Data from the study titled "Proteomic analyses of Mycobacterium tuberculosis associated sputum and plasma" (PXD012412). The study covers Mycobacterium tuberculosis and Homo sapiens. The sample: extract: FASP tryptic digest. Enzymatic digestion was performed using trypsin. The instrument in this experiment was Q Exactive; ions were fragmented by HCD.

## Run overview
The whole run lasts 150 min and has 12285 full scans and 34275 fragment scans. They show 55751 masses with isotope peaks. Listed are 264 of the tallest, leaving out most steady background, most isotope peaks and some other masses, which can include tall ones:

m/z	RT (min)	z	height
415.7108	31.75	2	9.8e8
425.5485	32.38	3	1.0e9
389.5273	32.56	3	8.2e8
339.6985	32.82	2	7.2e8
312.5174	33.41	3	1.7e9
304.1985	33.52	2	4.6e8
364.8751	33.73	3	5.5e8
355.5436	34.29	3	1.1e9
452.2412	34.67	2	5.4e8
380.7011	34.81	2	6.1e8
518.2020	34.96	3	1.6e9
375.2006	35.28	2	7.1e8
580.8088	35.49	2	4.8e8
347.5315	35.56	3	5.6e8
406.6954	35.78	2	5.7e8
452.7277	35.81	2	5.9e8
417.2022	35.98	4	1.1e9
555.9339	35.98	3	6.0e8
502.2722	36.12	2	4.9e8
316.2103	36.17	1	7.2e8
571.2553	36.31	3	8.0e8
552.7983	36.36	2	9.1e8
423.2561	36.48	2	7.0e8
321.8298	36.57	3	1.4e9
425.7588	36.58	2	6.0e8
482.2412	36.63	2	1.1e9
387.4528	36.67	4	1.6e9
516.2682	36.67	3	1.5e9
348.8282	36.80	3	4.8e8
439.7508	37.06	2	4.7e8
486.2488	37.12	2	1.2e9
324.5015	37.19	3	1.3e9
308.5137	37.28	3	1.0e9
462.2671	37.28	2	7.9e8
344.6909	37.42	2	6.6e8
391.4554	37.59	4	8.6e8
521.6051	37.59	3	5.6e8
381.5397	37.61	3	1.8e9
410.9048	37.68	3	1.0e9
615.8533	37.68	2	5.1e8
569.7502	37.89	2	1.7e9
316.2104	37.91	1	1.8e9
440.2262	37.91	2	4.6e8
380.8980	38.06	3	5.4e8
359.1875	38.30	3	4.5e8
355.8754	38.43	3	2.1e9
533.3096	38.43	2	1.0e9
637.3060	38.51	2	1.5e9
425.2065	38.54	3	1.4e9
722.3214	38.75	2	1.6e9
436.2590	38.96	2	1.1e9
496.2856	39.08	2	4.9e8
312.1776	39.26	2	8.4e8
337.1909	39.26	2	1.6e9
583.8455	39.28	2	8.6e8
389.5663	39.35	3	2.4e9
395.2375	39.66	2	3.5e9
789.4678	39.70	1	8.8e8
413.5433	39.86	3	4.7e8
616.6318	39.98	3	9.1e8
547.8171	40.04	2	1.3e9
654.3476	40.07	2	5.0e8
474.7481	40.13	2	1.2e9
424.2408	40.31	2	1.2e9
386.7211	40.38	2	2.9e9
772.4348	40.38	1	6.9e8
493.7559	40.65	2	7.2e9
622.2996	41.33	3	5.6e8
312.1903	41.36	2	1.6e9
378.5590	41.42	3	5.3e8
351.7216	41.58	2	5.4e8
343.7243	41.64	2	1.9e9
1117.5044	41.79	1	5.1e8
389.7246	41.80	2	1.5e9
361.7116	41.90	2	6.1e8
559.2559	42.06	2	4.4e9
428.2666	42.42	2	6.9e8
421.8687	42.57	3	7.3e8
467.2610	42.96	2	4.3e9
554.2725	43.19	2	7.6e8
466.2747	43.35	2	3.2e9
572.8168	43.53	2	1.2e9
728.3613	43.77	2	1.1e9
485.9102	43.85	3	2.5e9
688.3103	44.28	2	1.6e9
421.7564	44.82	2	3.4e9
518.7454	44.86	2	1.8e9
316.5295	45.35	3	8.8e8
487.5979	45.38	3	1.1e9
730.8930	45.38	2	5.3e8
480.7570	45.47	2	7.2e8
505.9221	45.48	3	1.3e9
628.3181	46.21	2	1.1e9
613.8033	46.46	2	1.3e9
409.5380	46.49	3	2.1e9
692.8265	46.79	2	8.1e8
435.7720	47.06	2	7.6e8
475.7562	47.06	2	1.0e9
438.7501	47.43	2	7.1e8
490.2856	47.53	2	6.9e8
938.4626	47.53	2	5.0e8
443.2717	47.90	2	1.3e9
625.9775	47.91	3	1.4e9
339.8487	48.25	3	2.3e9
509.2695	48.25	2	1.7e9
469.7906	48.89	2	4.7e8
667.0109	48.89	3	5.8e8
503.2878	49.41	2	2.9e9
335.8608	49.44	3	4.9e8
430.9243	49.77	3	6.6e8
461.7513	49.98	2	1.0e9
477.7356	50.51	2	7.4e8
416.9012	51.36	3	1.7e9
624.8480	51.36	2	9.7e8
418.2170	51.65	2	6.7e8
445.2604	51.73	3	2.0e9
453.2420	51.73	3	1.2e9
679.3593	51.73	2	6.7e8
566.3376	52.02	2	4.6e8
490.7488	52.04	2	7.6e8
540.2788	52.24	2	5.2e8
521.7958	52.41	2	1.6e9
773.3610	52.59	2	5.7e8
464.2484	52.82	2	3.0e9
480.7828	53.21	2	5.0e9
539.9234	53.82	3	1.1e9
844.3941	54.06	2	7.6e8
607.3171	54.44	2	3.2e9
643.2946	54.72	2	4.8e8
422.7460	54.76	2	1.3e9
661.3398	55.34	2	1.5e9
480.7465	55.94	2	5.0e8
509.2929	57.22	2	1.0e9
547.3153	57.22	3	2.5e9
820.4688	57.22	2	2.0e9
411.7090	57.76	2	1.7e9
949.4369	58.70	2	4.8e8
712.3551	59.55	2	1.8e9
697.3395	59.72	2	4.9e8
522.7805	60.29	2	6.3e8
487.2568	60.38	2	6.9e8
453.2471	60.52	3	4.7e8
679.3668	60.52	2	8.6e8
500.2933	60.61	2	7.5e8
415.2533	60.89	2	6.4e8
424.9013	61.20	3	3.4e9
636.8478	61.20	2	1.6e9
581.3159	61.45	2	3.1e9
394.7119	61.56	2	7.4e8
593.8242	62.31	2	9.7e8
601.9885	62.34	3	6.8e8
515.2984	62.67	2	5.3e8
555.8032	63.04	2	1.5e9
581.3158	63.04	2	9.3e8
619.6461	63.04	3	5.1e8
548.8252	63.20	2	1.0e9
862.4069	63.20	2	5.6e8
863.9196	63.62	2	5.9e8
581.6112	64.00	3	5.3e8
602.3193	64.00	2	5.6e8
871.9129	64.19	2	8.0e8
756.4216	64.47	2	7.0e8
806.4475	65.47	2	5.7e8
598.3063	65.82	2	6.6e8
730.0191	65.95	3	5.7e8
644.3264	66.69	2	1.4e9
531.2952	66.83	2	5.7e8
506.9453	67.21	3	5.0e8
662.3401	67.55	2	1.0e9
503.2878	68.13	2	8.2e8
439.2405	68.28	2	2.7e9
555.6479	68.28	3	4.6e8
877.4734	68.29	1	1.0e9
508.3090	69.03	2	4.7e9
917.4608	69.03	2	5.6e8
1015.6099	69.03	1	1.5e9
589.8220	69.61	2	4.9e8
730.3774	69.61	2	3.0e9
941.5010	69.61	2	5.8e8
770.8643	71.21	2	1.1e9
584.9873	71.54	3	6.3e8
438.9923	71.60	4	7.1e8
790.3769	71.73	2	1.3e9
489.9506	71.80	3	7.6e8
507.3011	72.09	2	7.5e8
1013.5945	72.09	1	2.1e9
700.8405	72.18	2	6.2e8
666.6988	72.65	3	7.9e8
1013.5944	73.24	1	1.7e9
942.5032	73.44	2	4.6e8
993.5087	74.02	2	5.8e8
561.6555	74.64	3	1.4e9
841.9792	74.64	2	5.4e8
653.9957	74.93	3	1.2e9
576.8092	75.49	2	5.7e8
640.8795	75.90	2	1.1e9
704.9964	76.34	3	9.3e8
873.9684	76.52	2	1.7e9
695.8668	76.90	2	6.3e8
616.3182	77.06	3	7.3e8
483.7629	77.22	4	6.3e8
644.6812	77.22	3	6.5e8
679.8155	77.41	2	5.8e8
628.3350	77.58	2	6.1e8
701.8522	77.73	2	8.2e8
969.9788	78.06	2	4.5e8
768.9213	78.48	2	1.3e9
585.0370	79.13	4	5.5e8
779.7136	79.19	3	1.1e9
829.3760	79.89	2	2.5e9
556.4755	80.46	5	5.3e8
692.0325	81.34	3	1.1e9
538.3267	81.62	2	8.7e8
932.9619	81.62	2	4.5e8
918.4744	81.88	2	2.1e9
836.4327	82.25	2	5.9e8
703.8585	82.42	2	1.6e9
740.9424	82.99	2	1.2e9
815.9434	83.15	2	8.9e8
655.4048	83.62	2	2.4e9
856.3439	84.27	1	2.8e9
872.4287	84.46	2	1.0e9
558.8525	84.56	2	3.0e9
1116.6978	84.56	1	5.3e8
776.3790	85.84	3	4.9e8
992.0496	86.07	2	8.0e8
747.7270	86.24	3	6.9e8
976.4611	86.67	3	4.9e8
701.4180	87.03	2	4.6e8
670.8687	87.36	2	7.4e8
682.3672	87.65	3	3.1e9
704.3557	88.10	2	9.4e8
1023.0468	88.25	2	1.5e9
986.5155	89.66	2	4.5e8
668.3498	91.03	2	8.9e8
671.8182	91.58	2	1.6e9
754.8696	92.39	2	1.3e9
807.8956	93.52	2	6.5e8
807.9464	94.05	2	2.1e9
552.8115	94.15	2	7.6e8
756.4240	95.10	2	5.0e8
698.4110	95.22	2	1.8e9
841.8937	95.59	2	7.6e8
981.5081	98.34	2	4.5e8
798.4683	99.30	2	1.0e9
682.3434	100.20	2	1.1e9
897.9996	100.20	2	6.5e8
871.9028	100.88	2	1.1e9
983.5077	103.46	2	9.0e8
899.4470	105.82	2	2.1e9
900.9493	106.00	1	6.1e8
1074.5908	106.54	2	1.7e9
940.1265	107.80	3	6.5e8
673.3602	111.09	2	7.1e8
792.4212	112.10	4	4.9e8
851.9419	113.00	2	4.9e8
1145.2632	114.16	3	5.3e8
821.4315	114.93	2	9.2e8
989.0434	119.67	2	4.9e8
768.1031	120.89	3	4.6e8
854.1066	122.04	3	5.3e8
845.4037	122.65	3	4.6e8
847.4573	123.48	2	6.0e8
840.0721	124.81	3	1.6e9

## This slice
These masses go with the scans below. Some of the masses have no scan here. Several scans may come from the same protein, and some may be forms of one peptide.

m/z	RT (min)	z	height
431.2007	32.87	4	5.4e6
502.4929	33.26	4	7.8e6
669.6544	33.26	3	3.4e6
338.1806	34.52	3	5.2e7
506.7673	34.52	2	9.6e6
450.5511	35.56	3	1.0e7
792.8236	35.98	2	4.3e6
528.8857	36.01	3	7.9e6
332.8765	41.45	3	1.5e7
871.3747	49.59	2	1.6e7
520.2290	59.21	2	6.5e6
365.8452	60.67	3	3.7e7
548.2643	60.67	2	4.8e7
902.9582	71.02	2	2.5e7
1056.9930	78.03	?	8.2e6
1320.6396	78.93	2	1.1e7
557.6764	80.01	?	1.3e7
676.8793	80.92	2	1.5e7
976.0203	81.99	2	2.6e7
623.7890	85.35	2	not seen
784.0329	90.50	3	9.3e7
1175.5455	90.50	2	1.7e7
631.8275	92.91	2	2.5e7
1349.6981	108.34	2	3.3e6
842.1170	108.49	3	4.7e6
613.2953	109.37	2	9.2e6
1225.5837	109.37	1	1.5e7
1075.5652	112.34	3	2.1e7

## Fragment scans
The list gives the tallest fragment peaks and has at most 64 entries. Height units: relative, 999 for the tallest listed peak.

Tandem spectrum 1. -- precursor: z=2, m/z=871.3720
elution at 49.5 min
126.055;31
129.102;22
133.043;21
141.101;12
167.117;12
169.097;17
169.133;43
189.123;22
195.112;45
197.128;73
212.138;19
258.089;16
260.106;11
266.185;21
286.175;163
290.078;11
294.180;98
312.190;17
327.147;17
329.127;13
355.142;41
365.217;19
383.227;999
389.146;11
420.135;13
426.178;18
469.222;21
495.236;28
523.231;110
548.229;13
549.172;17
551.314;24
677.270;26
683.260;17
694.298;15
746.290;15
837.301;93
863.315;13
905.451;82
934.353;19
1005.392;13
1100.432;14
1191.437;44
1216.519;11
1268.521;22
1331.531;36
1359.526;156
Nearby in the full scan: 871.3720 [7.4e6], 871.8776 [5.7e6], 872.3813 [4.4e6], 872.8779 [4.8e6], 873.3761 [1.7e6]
Top hit: KC(+57.02)C(+57.02)VEC(+57.02)PPC(+57.02)PAPPVA (very high)
Annotation:
y4: 383.227
y3: 286.175
b11: 1359.526
internal PPC(+57.02)PA: 523.231
internal PPV: 294.180
b6: 837.301
y9: 905.451
internal PV: 197.128
internal PP: 195.112
b9: 1191.437
internal PV-CO: 169.133
internal C(+57.02)PP: 355.142
a11: 1331.531
b5: 677.270
y6: 551.314
y2: 189.123
imm. C(cam): 133.043
b7: 934.353
y4-H2O: 365.217
internal PC(+57.02)PA: 426.178
internal PA: 169.097
internal C(+57.02)P: 258.089
b4: 548.229
internal C(+57.02)C(+57.02)V: 420.135
internal C(+57.02)PA: 329.127
internal PP-CO: 167.117
internal PA-CO: 141.101
internal C(+57.02)VE: 389.146
internal EC(+57.02): 290.078
internal C(+57.02)V: 260.106

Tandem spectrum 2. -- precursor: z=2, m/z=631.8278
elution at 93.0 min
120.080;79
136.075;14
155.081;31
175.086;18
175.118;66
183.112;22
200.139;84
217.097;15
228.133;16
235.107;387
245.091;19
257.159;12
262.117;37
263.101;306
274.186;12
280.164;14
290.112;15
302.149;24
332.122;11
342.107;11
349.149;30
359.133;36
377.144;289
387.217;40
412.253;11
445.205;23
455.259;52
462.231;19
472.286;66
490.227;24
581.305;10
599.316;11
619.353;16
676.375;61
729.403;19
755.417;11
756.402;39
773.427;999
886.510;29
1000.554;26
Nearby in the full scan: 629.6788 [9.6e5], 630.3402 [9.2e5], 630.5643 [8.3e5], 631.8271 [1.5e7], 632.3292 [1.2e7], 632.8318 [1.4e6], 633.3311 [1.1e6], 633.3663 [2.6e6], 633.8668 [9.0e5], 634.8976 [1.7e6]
Top hit: DFNIPGFPTVR (very high)
Annotation:
y7: 773.427
a2: 235.107
b2: 263.101
b3: 377.144
internal NI-CO: 200.139
imm. F: 120.080
y1: 175.118
y4: 472.286
y6: 676.375
y4-NH3: 455.259
y7^2: 387.217
y7-NH3: 756.402
internal FN: 262.117
b3-H2O: 359.133
internal PG: 155.081
a3: 349.149
y8: 886.510
y9: 1000.554
b4: 490.227
internal PGF: 302.149
b2-H2O: 245.091
a4: 462.231
internal NI: 228.133
y5: 619.353
y2-NH3: 257.159
y2: 274.186
internal PGFPTV: 599.316
y7-H2O: 755.417

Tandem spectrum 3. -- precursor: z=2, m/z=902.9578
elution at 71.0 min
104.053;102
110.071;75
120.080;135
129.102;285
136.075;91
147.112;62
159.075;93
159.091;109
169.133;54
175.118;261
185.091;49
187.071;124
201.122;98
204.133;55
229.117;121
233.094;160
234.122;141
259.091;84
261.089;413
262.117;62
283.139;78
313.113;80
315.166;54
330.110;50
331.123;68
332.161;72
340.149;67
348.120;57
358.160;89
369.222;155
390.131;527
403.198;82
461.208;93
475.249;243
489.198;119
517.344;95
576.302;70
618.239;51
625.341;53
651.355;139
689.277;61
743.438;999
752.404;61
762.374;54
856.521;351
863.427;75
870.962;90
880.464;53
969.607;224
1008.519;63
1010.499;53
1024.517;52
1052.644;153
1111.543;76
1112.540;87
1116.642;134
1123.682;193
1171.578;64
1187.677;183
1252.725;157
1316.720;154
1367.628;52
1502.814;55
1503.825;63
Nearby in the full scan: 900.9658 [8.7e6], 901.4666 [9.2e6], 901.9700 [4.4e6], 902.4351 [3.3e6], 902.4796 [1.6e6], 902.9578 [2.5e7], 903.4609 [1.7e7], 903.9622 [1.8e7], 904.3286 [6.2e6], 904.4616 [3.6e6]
Top hit: MEEVEAM(+15.99)LLPETLKR (very high)
Annotation:
y6: 743.438
b3: 390.131
b2: 261.089
y7: 856.521
y1: 175.118
y8: 969.607
y10-CH4SO: 1123.682
y10: 1187.677
a2: 233.094
y11-CH4SO: 1252.725
y11: 1316.720
y9-CH4SO: 1052.644
y9: 1116.642
internal EV: 229.117
b4: 489.198
imm. M: 104.053
internal EV-CO: 201.122
y4: 517.344
a4: 461.208
parent-CH4SO^2: 870.962
internal EEV: 358.160
internal EE: 259.091
internal AM(+15.99)L: 332.161
internal EEV-H2O: 340.149
b6: 689.277
internal EAM(+15.99): 348.120
b5: 618.239
internal EAM(+15.99)-H2O: 330.110

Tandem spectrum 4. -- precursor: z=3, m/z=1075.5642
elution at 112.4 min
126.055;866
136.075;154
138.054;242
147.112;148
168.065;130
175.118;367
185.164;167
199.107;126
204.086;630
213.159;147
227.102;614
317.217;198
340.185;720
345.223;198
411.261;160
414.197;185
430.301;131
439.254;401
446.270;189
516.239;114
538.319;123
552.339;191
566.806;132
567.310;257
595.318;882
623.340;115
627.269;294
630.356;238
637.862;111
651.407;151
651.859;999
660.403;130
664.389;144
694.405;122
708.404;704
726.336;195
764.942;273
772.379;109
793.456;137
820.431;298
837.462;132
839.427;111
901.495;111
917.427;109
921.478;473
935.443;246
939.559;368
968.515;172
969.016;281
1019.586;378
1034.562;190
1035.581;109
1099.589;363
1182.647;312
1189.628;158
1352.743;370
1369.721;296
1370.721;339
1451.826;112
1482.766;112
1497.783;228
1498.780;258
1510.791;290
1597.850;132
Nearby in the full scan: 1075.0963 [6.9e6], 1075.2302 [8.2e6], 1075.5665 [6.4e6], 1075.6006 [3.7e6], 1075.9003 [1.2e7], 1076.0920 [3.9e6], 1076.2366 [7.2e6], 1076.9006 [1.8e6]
Top hit: LDGQISSAYPSQEGQVLVGIYGQYQLLGIK (high)
Annotation:
y9: 1019.586
y12: 1352.743
y10: 1182.647
y28^2: 1498.780
b9: 935.443
y3: 317.217
b4: 414.197
imm. Y: 136.075
y1: 147.112
y4: 430.301
y13: 1451.826
b9-H2O: 917.427
b8: 772.379

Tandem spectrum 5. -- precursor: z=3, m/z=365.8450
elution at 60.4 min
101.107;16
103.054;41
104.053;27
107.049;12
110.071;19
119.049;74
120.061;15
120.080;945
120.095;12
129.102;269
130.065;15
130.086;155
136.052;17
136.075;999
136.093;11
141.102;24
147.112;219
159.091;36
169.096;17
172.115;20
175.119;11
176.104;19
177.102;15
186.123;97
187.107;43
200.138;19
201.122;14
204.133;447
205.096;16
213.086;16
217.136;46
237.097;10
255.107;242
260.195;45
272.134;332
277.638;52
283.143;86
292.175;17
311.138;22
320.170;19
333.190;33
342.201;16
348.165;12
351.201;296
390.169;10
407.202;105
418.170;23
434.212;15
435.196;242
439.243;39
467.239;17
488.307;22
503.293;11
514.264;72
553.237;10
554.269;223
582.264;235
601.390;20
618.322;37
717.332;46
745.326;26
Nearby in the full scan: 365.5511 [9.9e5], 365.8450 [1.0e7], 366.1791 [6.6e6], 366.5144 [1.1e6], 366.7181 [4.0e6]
Top hit: DRYFYFGK (very high)
Annotation:
imm. Y: 136.075
imm. F: 120.080
y2: 204.133
b2: 272.134
y3: 351.201
y1-H2O: 129.102
b2-NH3: 255.107
b3: 435.196
b4: 582.264
a4: 554.269
y1: 147.112
y1-NH3: 130.086
a3: 407.202
y2-H2O: 186.123
internal YF-CO: 283.143
y4: 514.264
a5: 717.332
y2-NH3: 187.107
y3-H2O: 333.190
b5: 745.326
b3-NH3: 418.170
internal YF: 311.138
y3^2: 176.104
internal RY: 320.170
internal RY-CO: 292.175
internal RYF: 467.239
internal FG: 205.096
imm. K: 101.107
internal FG-CO: 177.102

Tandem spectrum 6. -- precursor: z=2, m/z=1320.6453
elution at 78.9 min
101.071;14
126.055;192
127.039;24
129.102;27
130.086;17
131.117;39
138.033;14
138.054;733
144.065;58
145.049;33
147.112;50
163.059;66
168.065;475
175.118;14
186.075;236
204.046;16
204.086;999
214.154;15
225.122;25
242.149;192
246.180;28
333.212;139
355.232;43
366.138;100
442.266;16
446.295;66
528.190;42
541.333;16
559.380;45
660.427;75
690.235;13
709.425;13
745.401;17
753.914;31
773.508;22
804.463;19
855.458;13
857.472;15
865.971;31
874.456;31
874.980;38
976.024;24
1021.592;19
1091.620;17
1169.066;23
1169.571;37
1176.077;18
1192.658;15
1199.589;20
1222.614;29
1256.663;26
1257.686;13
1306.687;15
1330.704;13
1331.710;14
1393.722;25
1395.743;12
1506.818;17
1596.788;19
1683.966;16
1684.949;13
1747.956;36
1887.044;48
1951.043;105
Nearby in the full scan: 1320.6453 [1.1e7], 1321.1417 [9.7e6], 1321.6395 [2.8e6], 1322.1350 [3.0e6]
Top hit: LQLSNGN(+892.32)M(+15.99)TLTLLSVK (high)
Annotation:
HexNAc: 204.086
HexNAc fragment: 138.054
HexNAc-2H2O: 168.065
HexNAc-H2O: 186.075
b2: 242.149
y3: 333.212
Y1: 1951.043
HexHexNAc: 366.138
y6: 660.427
y4: 446.295
HexNAc fragment: 144.065
y1: 147.112
y5: 559.380
b3: 355.232
Hex2HexNAc: 528.190
Y0: 1747.956
y14^2: 753.914
y2: 246.180
y1-H2O: 129.102
y13: 1393.722
b2-NH3: 225.122
Y1^2: 976.024
y7: 773.508
y9: 1021.592
y1-NH3: 130.086
y14: 1506.818
y14-NH3^2: 745.401
b4: 442.266
y12: 1306.687
y11: 1192.658
a2: 214.154
imm. Q: 101.071

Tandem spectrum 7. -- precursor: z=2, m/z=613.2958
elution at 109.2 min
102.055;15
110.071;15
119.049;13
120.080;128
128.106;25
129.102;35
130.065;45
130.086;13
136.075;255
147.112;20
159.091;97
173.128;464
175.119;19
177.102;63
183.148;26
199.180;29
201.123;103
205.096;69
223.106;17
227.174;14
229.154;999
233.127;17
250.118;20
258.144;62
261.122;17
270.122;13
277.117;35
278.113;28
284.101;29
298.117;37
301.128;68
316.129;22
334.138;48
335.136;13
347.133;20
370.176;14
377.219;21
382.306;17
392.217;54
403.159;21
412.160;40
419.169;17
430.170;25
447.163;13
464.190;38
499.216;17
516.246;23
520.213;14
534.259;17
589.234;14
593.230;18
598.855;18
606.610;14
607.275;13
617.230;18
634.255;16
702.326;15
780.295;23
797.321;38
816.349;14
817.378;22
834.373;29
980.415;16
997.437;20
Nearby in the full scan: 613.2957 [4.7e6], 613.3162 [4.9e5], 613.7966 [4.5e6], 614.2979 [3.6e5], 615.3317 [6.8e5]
Top hit: SIGFEWNYPL (very high)
Annotation:
y2: 229.154
a2: 173.128
imm. Y: 136.075
imm. F: 120.080
b2: 201.123
imm. W: 159.091
internal GF: 205.096
internal WN: 301.128
internal GF-CO: 177.102
b3: 258.144
y3: 392.217
internal GFE: 334.138
internal EWN-H2O: 412.160
internal WNY: 464.190
internal EW-H2O: 298.117
internal FE: 277.117
b7: 834.373
internal NY: 278.113
internal EWN: 430.170
b5-H2O: 516.246
internal EW: 316.129
b8: 997.437
internal NY-CO: 250.118
internal EWNY: 593.230
internal YP: 261.122
b5: 534.259
internal YP-CO: 233.127
b8-NH3: 980.415
b6-H2O: 702.326
imm. E: 102.055
internal GFEW: 520.213

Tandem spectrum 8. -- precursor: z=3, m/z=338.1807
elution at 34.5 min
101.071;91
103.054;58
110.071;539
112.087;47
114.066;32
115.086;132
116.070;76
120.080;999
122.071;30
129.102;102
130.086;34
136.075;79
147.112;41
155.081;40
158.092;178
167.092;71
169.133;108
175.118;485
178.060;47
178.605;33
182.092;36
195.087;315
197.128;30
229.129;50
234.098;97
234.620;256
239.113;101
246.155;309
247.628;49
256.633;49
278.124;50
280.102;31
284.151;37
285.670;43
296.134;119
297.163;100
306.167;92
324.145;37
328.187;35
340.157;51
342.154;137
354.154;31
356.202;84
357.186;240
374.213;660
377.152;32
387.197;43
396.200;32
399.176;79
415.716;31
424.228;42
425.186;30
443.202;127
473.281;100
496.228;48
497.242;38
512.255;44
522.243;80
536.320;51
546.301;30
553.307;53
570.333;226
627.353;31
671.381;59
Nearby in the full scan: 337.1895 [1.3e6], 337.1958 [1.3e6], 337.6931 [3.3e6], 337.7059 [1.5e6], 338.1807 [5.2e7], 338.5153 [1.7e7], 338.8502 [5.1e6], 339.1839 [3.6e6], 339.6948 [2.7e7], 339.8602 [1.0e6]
Top hit: FGHTPVQAR (very high)
Annotation:
imm. F: 120.080
y3: 374.213
imm. H: 110.071
y1: 175.118
internal GH: 195.087
y2: 246.155
y3-NH3: 357.186
y5: 570.333
y1-NH3: 158.092
b3: 342.154
b4: 443.202
internal GHT: 296.134
internal PV-CO: 169.133
internal HT: 239.113
y4: 473.281
imm. Q: 101.071
y3-H2O: 356.202
b5-H2O: 522.243
internal GH-CO: 167.092
y6: 671.381
y5-NH3: 553.307
y2-NH3: 229.129
internal GHT-H2O: 278.124
imm. R-NH3: 112.087
y5^2: 285.670
y8-H2O^2: 424.228
b3-H2O: 324.145
internal PV: 197.128

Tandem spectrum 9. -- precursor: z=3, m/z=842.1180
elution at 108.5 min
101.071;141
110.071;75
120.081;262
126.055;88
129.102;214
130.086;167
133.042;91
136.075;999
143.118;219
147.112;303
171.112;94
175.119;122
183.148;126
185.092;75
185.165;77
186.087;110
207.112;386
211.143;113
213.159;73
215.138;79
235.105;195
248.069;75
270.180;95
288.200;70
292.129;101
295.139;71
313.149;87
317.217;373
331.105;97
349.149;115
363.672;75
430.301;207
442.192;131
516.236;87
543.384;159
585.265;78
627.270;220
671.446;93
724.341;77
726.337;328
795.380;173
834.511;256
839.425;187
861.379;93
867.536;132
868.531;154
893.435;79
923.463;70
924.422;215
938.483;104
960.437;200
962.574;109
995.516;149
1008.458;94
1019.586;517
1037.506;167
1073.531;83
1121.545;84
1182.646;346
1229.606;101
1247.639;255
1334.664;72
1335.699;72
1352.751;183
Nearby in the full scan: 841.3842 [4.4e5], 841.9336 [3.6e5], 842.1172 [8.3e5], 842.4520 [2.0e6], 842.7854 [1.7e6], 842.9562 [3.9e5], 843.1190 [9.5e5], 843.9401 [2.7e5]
Against scan 4, this peptide measures about 700.34 Da lighter. Recurring here: that scan's y1, y3, y4, y9, y10 and y12. Shifted by that mass: that scan's b9 to 235.105 (b2 here).
Top hit: AYPSQEGQVLVGIYGQYQLLGIK (very high)
Annotation:
imm. Y: 136.075
y9: 1019.586
a2: 207.112
y3: 317.217
y10: 1182.646
y1: 147.112
y7: 834.511
internal PSQEGQ: 627.270
internal GI-CO: 143.118
y1-H2O: 129.102
y4: 430.301
b9: 960.437
b2: 235.105
y12: 1352.751
y1-NH3: 130.086
y5: 543.384
imm. Q: 101.071
internal PSQE: 442.192
internal YGQ: 349.149
internal GQ: 186.087
y8: 962.574
b12: 1229.606
internal QY: 292.129
internal LVG: 270.180
internal GI: 171.112
y6: 671.446
b8: 861.379
internal PSQ: 313.149
b10: 1073.531
internal VL-CO: 185.165
internal PS: 185.092
internal VL: 213.159
internal PSQ-H2O: 295.139

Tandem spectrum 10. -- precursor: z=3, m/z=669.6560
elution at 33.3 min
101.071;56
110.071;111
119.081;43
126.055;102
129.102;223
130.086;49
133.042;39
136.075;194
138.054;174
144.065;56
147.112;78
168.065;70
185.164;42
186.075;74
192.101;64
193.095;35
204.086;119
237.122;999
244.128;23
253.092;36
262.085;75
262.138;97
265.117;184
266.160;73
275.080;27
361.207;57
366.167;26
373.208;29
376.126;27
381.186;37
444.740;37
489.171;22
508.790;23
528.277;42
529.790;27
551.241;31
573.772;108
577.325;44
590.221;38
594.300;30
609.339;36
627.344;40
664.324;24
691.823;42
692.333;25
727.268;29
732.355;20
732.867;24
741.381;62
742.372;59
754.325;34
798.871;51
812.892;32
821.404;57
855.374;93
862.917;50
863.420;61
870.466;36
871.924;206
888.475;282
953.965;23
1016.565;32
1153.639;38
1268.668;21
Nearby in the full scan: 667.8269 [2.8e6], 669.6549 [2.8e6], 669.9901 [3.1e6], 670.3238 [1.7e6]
Top hit: TYTC(+57.02)NVDHKPSNTKVDK (very high)
Annotation:
a2: 237.122
y8: 888.475
y1-H2O: 129.102
y15^2: 871.924
imm. Y: 136.075
b2: 265.117
imm. H: 110.071
y2: 262.138
y1: 147.112
internal TC(+57.02): 262.085
internal HK: 266.160
y13^2: 741.381
y15-NH3^2: 863.420
y3: 361.207
y14^2: 821.404
y15-H2O^2: 862.917
y1-NH3: 130.086
y10^2: 577.325
internal PSNTK: 528.277
internal PSNTKV: 627.344
imm. C(cam): 133.042
y10: 1153.639
y8^2: 444.740
internal DHK: 381.186
y8-H2O: 870.466
internal DH: 253.092
y9: 1016.565
y14-NH3^2: 812.892
b9-H2O^2: 551.241
internal C(+57.02)N: 275.080
internal TC(+57.02)N: 376.126
b3: 366.167
y13-NH3^2: 732.867
y9^2: 508.790
y2-H2O: 244.128
internal C(+57.02)NVD: 489.171
y11: 1268.668

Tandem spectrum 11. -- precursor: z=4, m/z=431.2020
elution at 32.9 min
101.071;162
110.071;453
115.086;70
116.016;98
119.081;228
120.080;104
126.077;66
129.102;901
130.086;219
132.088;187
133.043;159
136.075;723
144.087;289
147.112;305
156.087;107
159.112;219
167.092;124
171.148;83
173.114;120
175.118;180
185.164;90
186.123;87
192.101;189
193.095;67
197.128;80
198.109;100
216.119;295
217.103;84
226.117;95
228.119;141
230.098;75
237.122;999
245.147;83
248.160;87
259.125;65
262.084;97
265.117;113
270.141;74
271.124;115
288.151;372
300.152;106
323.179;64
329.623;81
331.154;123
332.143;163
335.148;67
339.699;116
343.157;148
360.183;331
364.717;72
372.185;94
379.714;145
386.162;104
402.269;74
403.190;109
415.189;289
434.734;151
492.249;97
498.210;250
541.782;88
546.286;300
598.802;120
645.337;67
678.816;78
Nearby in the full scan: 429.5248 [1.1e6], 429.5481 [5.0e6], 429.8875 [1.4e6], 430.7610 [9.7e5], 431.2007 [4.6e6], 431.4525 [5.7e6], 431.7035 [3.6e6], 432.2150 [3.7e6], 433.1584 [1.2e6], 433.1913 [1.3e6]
Against scan 10, this peptide measures about 285.17 Da lighter. Recurring here: scan 10's b2 and y1. Shifted by that mass, divided by the ion's charge: scan 10's y10^2 to 434.734 (y7^2 here), y13^2 to 598.802 (y10^2 here), y14^2 to 678.816 (y11^2 here).
Top hit: TYTC(+57.02)NVDH(+57.02)KPSNTK (low); alternatively TYTC(+57.02)NVDHK(+57.02)PSNTK (very low)
Annotation (first sequence):
a2: 237.122
y1-H2O: 129.102
imm. Y: 136.075
imm. H: 110.071
y1: 147.112
y5: 546.286
y1-NH3: 130.086
imm. C(cam): 133.043
y7^2: 434.734
y10^2: 598.802
b2: 265.117
y8^2: 492.249
y9^2: 541.782
y2: 248.160
y11^2: 678.816

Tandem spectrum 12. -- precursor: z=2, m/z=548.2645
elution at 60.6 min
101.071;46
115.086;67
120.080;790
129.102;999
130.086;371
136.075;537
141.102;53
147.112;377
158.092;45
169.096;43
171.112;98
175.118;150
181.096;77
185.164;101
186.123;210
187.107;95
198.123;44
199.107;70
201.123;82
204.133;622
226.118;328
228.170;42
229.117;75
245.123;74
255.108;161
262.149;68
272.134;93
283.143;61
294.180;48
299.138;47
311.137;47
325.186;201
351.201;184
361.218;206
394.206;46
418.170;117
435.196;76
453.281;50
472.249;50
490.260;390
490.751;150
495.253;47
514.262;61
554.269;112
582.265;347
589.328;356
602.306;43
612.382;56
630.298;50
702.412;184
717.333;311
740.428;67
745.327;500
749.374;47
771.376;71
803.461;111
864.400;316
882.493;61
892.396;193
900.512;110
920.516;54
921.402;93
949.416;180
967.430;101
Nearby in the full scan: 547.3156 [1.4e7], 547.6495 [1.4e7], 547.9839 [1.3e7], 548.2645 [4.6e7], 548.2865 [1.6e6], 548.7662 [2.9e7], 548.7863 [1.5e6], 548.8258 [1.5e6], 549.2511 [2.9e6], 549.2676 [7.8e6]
The same neutral mass as scan 5, in a different charge state and at about the same time. Shared peaks include that scan's b2, b3, b4, b5, y1, y2, y3 and y4.
Top hit: DRYFYFGK (very high)
Annotation:
y1-H2O: 129.102
imm. F: 120.080
y2: 204.133
imm. Y: 136.075
b5: 745.327
y1: 147.112
y1-NH3: 130.086
b4: 582.265
a6: 864.400
a5: 717.333
y2-H2O: 186.123
b6: 892.396
y3: 351.201
b7: 949.416
b2-NH3: 255.108
y7^2: 490.751
b3-NH3: 418.170
a4: 554.269
y2-NH3: 187.107
b2: 272.134
b3: 435.196
y4: 514.262
internal YF-CO: 283.143
internal RYFY: 630.298
internal YF: 311.137
Likely interfering peptide: KVPQVSTPTLVEVSR, charge 3, m/z 547.31; its peaks: y1 175.118, b2 228.170, y2 262.149, y3 361.218, b4 453.281, y4 490.260, y5 589.328, y6 702.412, b7 740.428, y7 803.461, y8 900.512

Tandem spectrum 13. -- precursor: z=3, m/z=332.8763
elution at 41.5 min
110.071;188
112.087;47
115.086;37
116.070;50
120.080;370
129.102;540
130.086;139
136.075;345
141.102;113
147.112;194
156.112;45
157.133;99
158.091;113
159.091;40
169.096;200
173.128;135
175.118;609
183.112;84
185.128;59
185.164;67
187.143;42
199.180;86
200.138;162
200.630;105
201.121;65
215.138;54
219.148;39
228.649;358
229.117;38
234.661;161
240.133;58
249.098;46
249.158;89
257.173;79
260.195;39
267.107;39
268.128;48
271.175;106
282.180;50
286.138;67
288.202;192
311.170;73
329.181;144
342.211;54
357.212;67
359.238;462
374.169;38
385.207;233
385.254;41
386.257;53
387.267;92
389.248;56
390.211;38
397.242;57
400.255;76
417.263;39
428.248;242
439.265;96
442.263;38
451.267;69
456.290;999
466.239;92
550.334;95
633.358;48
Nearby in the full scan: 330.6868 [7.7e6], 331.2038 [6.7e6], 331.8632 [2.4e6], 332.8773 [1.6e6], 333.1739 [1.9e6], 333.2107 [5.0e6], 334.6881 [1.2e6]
Top hit: AKEVLPAIR (very high)
Annotation:
y4: 456.290
y1: 175.118
y3: 359.238
y4^2: 228.649
b4: 428.248
internal PA: 169.096
y2: 288.202
b2: 200.138
b3: 329.181
internal PA-CO: 141.102
y1-NH3: 158.091
internal AI-CO: 157.133
y4-NH3: 439.265
b2-NH3: 183.112
a4: 400.255
b3-H2O: 311.170
internal KEV: 357.212
internal EV-CO: 201.121
internal AI: 185.128
y3-NH3: 342.211
internal LPA: 282.180
imm. R-NH3: 112.087
internal EV: 229.117

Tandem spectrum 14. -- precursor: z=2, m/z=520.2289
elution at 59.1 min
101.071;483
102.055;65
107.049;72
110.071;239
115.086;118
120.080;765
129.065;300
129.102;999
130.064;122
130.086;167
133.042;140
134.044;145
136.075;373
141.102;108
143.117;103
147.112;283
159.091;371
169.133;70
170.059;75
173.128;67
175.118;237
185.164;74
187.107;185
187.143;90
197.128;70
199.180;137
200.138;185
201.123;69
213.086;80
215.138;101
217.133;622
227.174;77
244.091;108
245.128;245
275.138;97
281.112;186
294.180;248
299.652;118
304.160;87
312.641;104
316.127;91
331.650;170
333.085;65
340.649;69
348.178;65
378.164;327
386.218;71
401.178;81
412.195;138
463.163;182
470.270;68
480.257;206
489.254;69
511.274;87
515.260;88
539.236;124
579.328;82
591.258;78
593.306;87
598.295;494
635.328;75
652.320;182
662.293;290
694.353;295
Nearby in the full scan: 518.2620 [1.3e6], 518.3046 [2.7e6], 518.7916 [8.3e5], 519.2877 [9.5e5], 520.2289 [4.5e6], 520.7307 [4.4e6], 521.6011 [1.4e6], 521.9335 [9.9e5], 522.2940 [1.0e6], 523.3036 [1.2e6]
Top hit: AKWEM(+15.99)PFD (very high)
Annotation:
imm. F: 120.080
b5-CH4SO: 598.295
imm. W: 159.091
y3: 378.164
b5: 662.293
y2: 281.112
b2: 200.138
internal WEM(+15.99): 463.163
b5^2: 331.650
y1: 134.044
b4: 515.260
internal KWEM(+15.99): 591.258
b3: 386.218
imm. E: 102.055

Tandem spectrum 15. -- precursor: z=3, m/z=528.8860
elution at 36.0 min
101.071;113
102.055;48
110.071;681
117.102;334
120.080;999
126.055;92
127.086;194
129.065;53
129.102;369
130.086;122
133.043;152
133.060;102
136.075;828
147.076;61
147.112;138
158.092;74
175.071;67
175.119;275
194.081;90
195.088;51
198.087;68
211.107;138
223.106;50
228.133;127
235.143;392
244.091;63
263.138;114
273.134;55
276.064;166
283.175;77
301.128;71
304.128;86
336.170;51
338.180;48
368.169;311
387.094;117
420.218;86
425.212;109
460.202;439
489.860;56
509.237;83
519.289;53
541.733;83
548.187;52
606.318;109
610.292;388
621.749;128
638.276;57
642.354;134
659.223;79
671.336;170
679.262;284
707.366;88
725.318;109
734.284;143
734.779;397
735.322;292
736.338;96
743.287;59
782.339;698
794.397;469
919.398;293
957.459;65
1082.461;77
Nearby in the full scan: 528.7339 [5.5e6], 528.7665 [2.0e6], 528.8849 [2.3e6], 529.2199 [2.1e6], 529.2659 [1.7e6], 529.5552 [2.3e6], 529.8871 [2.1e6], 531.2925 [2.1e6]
Top hit: VQDC(+57.02)YHGDGQSYR (very high)
Annotation:
imm. Y: 136.075
y7: 782.339
imm. H: 110.071
y8^2: 460.202
y12-NH3^2: 734.779
y5: 610.292
y8: 919.398
y11^2: 679.262
y1: 175.119
internal DC(+57.02): 276.064
imm. C(cam): 133.043
y12-H2O^2: 734.284
b2-NH3: 211.107
y10^2: 621.749
b2: 228.133
imm. Q: 101.071
y3: 425.212
y6: 725.318
y9^2: 541.733
y9: 1082.461
y1-NH3: 158.092
internal YH: 301.128
internal QD: 244.091
y12^2: 743.287
internal YH-CO: 273.134
internal HG: 195.088
y2: 338.180

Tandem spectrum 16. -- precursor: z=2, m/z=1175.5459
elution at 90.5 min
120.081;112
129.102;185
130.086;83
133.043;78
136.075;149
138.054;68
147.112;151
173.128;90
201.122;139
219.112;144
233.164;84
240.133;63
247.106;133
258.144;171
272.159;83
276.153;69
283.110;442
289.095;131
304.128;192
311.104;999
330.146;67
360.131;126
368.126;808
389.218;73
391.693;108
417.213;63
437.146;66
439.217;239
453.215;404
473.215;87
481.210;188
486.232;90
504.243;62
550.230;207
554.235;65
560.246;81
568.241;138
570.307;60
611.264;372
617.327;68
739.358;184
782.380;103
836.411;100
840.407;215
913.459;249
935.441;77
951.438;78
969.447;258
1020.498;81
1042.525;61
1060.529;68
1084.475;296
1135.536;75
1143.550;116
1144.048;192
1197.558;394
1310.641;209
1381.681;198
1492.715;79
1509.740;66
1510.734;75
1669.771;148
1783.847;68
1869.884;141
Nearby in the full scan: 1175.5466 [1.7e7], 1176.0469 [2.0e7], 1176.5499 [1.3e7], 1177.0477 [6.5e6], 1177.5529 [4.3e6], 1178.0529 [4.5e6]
Top hit: M(+15.99)YGISLC(+57.02)QAILDETKGDYEK (very high)
Annotation:
b2: 311.104
b3: 368.126
a2: 283.110
a4: 453.215
y10: 1197.558
y5: 611.264
y9: 1084.475
y8: 969.447
y3: 439.217
y7: 840.407
y11: 1310.641
b5-H2O: 550.230
y12: 1381.681
parent-CH4SO^2 isotope: 1144.048
b3-CH4SO: 304.128
b4: 481.210
y1-H2O: 129.102
y6: 739.358
y2-H2O: 258.144
y1: 147.112
imm. Y: 136.075
y14: 1669.771
y16: 1869.884
internal IS: 201.122
b5: 568.241
b2-CH4SO: 247.106
internal C(+57.02)Q: 289.095
internal C(+57.02)QA: 360.131
parent-CH4SO^2: 1143.550
internal IS-CO: 173.128
internal LC(+57.02)QA: 473.215
y1-NH3: 130.086
y18^2: 1020.498
y13-NH3: 1492.715
imm. C(cam): 133.043
y8-H2O: 951.438
y16^2: 935.441
y13 isotope: 1510.734
y2: 276.153
b6-CH4SO: 617.327
y13: 1509.740
b4-CH4SO: 417.213
b5-CH4SO: 504.243

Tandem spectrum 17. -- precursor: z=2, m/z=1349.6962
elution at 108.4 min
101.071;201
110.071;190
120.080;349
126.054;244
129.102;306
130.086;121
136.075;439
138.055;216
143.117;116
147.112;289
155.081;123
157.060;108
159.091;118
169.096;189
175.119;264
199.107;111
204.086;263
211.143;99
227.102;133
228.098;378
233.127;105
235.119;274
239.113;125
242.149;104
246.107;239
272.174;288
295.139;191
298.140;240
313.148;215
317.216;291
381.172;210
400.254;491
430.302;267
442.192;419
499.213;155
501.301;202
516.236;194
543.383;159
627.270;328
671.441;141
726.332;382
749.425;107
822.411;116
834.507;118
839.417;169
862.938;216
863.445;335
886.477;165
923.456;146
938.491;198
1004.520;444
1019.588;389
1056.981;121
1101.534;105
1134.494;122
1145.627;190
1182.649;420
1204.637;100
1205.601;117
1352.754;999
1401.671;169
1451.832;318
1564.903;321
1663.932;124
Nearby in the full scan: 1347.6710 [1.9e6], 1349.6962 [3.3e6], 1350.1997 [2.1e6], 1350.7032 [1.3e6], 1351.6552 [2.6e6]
Relative to scan 9, this peptide measures about 174.05 Da heavier. Recurring here: that scan's y3, y4, y5, y6, y7, y9, y10 and y12. Shifted by that mass: scan 9's b9 to 1134.494 (b11 here).
Top hit: SSAYPSQEGQVLVGIYGQYQLLGIK (very high)
Annotation:
y12: 1352.754
imm. Y: 136.075
y10: 1182.649
internal PSQE: 442.192
y9: 1019.588
b3-H2O: 228.098
internal PSQEGQ: 627.270
y14: 1564.903
y13: 1451.832
y1-H2O: 129.102
y3: 317.216
y1: 147.112
y4: 430.302
b3: 246.107
internal PSQ: 313.148
imm. Q: 101.071
internal PSQ-H2O: 295.139
y21^2: 1145.627
y5: 543.383
internal PSQEG: 499.213
y6: 671.441
b11: 1134.494
y1-NH3: 130.086
y7: 834.507
b2-H2O: 157.060

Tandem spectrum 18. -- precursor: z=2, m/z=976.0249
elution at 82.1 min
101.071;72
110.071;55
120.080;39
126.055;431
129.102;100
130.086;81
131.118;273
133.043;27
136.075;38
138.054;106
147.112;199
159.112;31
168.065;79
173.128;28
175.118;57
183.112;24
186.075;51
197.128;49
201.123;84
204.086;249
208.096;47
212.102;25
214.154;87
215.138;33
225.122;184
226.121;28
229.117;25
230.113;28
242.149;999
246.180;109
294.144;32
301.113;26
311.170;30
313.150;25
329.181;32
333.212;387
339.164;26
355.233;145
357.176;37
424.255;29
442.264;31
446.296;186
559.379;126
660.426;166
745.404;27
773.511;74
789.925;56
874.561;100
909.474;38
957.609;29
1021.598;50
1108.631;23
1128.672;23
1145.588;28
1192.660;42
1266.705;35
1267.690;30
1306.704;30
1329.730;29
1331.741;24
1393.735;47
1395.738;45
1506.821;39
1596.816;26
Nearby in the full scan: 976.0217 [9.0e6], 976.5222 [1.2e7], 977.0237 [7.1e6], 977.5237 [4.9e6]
Top hit: LQLSN(+203.08)GNM(+15.99)TLTLLSVK (low); alternatively LQLSNGN(+203.08)M(+15.99)TLTLLSVK (low)
Annotation (first sequence):
b2: 242.149
y3: 333.212
y1: 147.112
y4: 446.296
b2-NH3: 225.122
y6: 660.426
b3: 355.233
y5: 559.379
y2: 246.180
y1-H2O: 129.102
y8: 874.561
a2: 214.154
internal LS: 201.123
y1-NH3: 130.086
y7: 773.511
imm. Q: 101.071
y9: 1021.598
internal TL-H2O: 197.128
y11: 1192.660
internal TL: 215.138
internal QLS: 329.181
b4: 442.264
internal QLS-H2O: 311.170
b4-H2O: 424.255
internal LS-CO: 173.128
y13: 1596.816
internal LS-H2O: 183.112

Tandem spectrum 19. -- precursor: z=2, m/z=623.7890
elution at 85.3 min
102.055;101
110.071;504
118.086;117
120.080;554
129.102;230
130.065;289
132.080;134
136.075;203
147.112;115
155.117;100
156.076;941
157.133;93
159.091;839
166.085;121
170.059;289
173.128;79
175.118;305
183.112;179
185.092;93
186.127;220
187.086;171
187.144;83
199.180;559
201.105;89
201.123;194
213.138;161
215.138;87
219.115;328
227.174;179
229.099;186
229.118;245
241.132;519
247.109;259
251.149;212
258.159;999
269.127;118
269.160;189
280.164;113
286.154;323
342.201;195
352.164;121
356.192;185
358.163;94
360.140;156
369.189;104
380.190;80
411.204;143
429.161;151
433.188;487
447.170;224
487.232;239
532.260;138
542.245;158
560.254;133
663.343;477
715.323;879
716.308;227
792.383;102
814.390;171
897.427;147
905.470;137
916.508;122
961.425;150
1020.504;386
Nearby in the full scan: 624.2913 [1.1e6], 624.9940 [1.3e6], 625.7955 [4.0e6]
Top hit: WVM(+15.99)VPMMSLH (very high)
Annotation:
a2: 258.159
y1: 156.076
y6: 715.323
imm. W: 159.091
imm. H: 110.071
b3: 433.188
b2: 286.154
y4: 487.232
internal PMMS: 447.170
y2-H2O: 251.149
y2: 269.160
y3: 356.192
y7: 814.390
internal PMM: 360.140
y8: 961.425
y8-CH4SO: 897.427
b4: 532.260
internal PMMSL: 560.254
b3-CH4SO: 369.189
y6^2: 358.163

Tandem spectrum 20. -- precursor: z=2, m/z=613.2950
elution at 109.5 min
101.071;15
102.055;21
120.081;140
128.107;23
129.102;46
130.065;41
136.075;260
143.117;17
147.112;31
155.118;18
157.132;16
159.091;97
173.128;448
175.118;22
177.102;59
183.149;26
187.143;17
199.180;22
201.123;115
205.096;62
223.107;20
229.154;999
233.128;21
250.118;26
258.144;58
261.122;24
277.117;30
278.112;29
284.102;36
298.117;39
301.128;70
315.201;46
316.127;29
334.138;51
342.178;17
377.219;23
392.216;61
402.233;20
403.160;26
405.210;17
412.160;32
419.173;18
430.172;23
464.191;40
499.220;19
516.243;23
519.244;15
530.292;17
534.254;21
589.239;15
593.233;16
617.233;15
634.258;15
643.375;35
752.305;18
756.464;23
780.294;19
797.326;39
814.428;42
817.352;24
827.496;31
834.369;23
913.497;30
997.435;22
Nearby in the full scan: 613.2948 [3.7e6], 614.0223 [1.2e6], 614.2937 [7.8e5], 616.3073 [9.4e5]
The same precursor as scan 7 and at about the same time. The peaks in common include scan 7's b2, b3, b5, b7, b8, y2 and y3.
Top hit: SIGFEWNYPL (very high)
Annotation:
y2: 229.154
a2: 173.128
imm. Y: 136.075
imm. F: 120.081
b2: 201.123
imm. W: 159.091
internal WN: 301.128
internal GF: 205.096
y3: 392.216
internal GF-CO: 177.102
b3: 258.144
internal GFE: 334.138
internal WNY: 464.191
internal EW-H2O: 298.117
internal EWN-H2O: 412.160
internal FE: 277.117
internal EW: 316.127
internal NY: 278.112
internal NY-CO: 250.118
internal YP: 261.122
b7-NH3: 817.352
a4: 377.219
b7: 834.369
b5-H2O: 516.243
internal EWN: 430.172
b8: 997.435
internal YP-CO: 233.128
b5: 534.254
imm. E: 102.055
b4: 405.210
internal EWNY: 593.233

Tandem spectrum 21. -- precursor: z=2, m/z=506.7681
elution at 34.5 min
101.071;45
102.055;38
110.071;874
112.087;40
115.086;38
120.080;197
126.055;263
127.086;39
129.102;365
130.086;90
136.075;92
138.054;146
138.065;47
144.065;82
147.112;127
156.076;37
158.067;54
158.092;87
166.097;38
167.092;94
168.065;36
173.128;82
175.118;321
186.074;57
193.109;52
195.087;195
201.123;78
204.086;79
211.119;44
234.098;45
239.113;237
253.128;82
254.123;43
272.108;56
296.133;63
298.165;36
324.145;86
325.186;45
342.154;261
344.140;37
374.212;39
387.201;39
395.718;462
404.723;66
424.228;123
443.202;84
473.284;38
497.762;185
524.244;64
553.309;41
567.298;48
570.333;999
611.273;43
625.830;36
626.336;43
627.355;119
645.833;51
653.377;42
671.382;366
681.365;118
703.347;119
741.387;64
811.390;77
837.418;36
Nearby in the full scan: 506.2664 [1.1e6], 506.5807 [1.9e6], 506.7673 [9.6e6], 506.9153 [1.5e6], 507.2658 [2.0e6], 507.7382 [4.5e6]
Same neutral mass as scan 8, in a different charge state and at about the same time. The peaks in common include that scan's b3, b4, y1, y3, y4, y5 and y6.
Top hit: FGHTPVQAR (very high)
Annotation:
y5: 570.333
imm. H: 110.071
y7-H2O^2: 395.718
y6: 671.382
y1: 175.118
b3: 342.154
internal HT: 239.113
imm. F: 120.080
internal GH: 195.087
parent-H2O^2: 497.762
y8-H2O^2: 424.228
internal GH-CO: 167.092
y1-NH3: 158.092
b3-H2O: 324.145
b4: 443.202
y7^2: 404.723
internal GHT: 296.133
internal PVQ: 325.186
imm. Q: 101.071
internal HT-CO: 211.119
y5-NH3: 553.309
imm. R-NH3: 112.087
y3: 374.212
y4: 473.284

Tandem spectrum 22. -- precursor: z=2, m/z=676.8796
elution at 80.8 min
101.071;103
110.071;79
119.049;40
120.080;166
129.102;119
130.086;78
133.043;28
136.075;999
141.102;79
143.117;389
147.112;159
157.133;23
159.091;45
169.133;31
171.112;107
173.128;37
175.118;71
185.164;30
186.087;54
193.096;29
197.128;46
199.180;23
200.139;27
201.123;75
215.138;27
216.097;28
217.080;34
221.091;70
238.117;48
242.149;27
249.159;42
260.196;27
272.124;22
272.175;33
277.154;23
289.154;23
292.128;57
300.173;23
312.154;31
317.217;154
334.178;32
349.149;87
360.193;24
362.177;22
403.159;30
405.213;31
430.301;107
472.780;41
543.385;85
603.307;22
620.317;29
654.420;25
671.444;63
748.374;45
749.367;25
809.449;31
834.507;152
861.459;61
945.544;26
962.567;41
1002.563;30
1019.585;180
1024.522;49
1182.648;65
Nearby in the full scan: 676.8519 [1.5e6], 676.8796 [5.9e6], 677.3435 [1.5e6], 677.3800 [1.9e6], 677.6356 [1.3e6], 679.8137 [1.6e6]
Compared with scan 9, this peptide measures about 1171.59 Da lighter. The peaks in common include scan 9's y3, y4, y5, y6, y7, y8, y9 and y10.
Top hit: GIYGQYQLLGIK (very high)
Annotation:
imm. Y: 136.075
a2: 143.117
y9: 1019.585
y1: 147.112
y3: 317.217
y7: 834.507
y1-H2O: 129.102
y4: 430.301
b2: 171.112
imm. Q: 101.071
internal YGQ: 349.149
y5: 543.385
y1-NH3: 130.086
internal YG: 221.091
y10: 1182.648
y6: 671.444
internal QY: 292.128
internal GQ: 186.087
internal IY-CO: 249.159
y8: 962.567
b3: 334.178
internal YQL: 405.213
y9-NH3: 1002.563
internal YG-CO: 193.096
internal QL: 242.149
y2: 260.196
y8-NH3: 945.544
y6-NH3: 654.420
internal IY: 277.154

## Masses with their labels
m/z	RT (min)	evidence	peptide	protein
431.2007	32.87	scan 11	TYTC(+57.02)NVDH(+57.02)KPSNTK (uncertain)	IGHG2 (or a close relative), if the peptide is right
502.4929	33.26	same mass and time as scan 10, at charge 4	TYTC(+57.02)NVDHKPSNTKVDK	IGHG2 (or a close relative)
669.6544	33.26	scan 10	TYTC(+57.02)NVDHKPSNTKVDK	IGHG2 (or a close relative)
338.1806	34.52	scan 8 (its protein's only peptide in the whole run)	FGHTPVQAR	VNN2 (rests on one peptide)
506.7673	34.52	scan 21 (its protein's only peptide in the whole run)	FGHTPVQAR	VNN2 (rests on one peptide)
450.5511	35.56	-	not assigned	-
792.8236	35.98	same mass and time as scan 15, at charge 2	VQDC(+57.02)YHGDGQSYR	PLG (or a close relative)
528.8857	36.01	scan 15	VQDC(+57.02)YHGDGQSYR	PLG (or a close relative)
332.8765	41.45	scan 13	AKEVLPAIR	QSOX1
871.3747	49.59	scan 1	KC(+57.02)C(+57.02)VEC(+57.02)PPC(+57.02)PAPPVA	IGHG2
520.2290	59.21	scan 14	AKWEM(+15.99)PFD	SERPINA3
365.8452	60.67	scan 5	DRYFYFGK	ZG16B
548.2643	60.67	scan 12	DRYFYFGK	ZG16B
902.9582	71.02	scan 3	MEEVEAM(+15.99)LLPETLKR	SERPINA3
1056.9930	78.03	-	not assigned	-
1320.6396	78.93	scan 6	LQLSNGN(+892.32)M(+15.99)TLTLLSVK	CEACAM6
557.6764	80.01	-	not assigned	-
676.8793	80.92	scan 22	GIYGQYQLLGIK	ZG16B
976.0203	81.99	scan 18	LQLSN(+203.08)GNM(+15.99)TLTLLSVK (site uncertain)	CEACAM6
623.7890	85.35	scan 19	WVM(+15.99)VPMMSLH	SERPINA3
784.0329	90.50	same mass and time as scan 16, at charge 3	M(+15.99)YGISLC(+57.02)QAILDETKGDYEK	ANXA1
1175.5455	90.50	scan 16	M(+15.99)YGISLC(+57.02)QAILDETKGDYEK	ANXA1
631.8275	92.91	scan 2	DFNIPGFPTVR	QSOX1
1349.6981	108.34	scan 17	SSAYPSQEGQVLVGIYGQYQLLGIK	ZG16B
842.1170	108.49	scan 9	AYPSQEGQVLVGIYGQYQLLGIK	ZG16B
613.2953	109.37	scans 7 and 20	SIGFEWNYPL	ZG16B
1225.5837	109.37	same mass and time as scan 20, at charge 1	SIGFEWNYPL	ZG16B
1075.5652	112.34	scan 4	LDGQISSAYPSQEGQVLVGIYGQYQLLGIK	ZG16B

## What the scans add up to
- Scans 1 and 10: 2 peptides of Immunoglobulin heavy constant gamma 2 (IGHG2, P01859). These scans cover residues 80-96 and 101-115 of its 395 residues. 1 of the peptides could also come from a close relative. Scan 11 may belong here too.
- Scans 2 and 13: 2 peptides of Sulfhydryl oxidase 1 (QSOX1, O00391). These scans cover residues 112-122 and 432-440 of its 747 residues.
- Scans 3, 14 and 19: 3 peptides of Alpha-1-antichymotrypsin (SERPINA3, P01011). These scans cover residues 215-222, 238-247 and 284-298 of its 423 residues.
- Scans 4, 5, 7, 9, 12, 17, 20 and 22: 6 peptides of Pancreatic adenocarcinoma up-regulated factor (ZG16B, Q96DA0). These scans cover residues 104-151 of its 172 residues.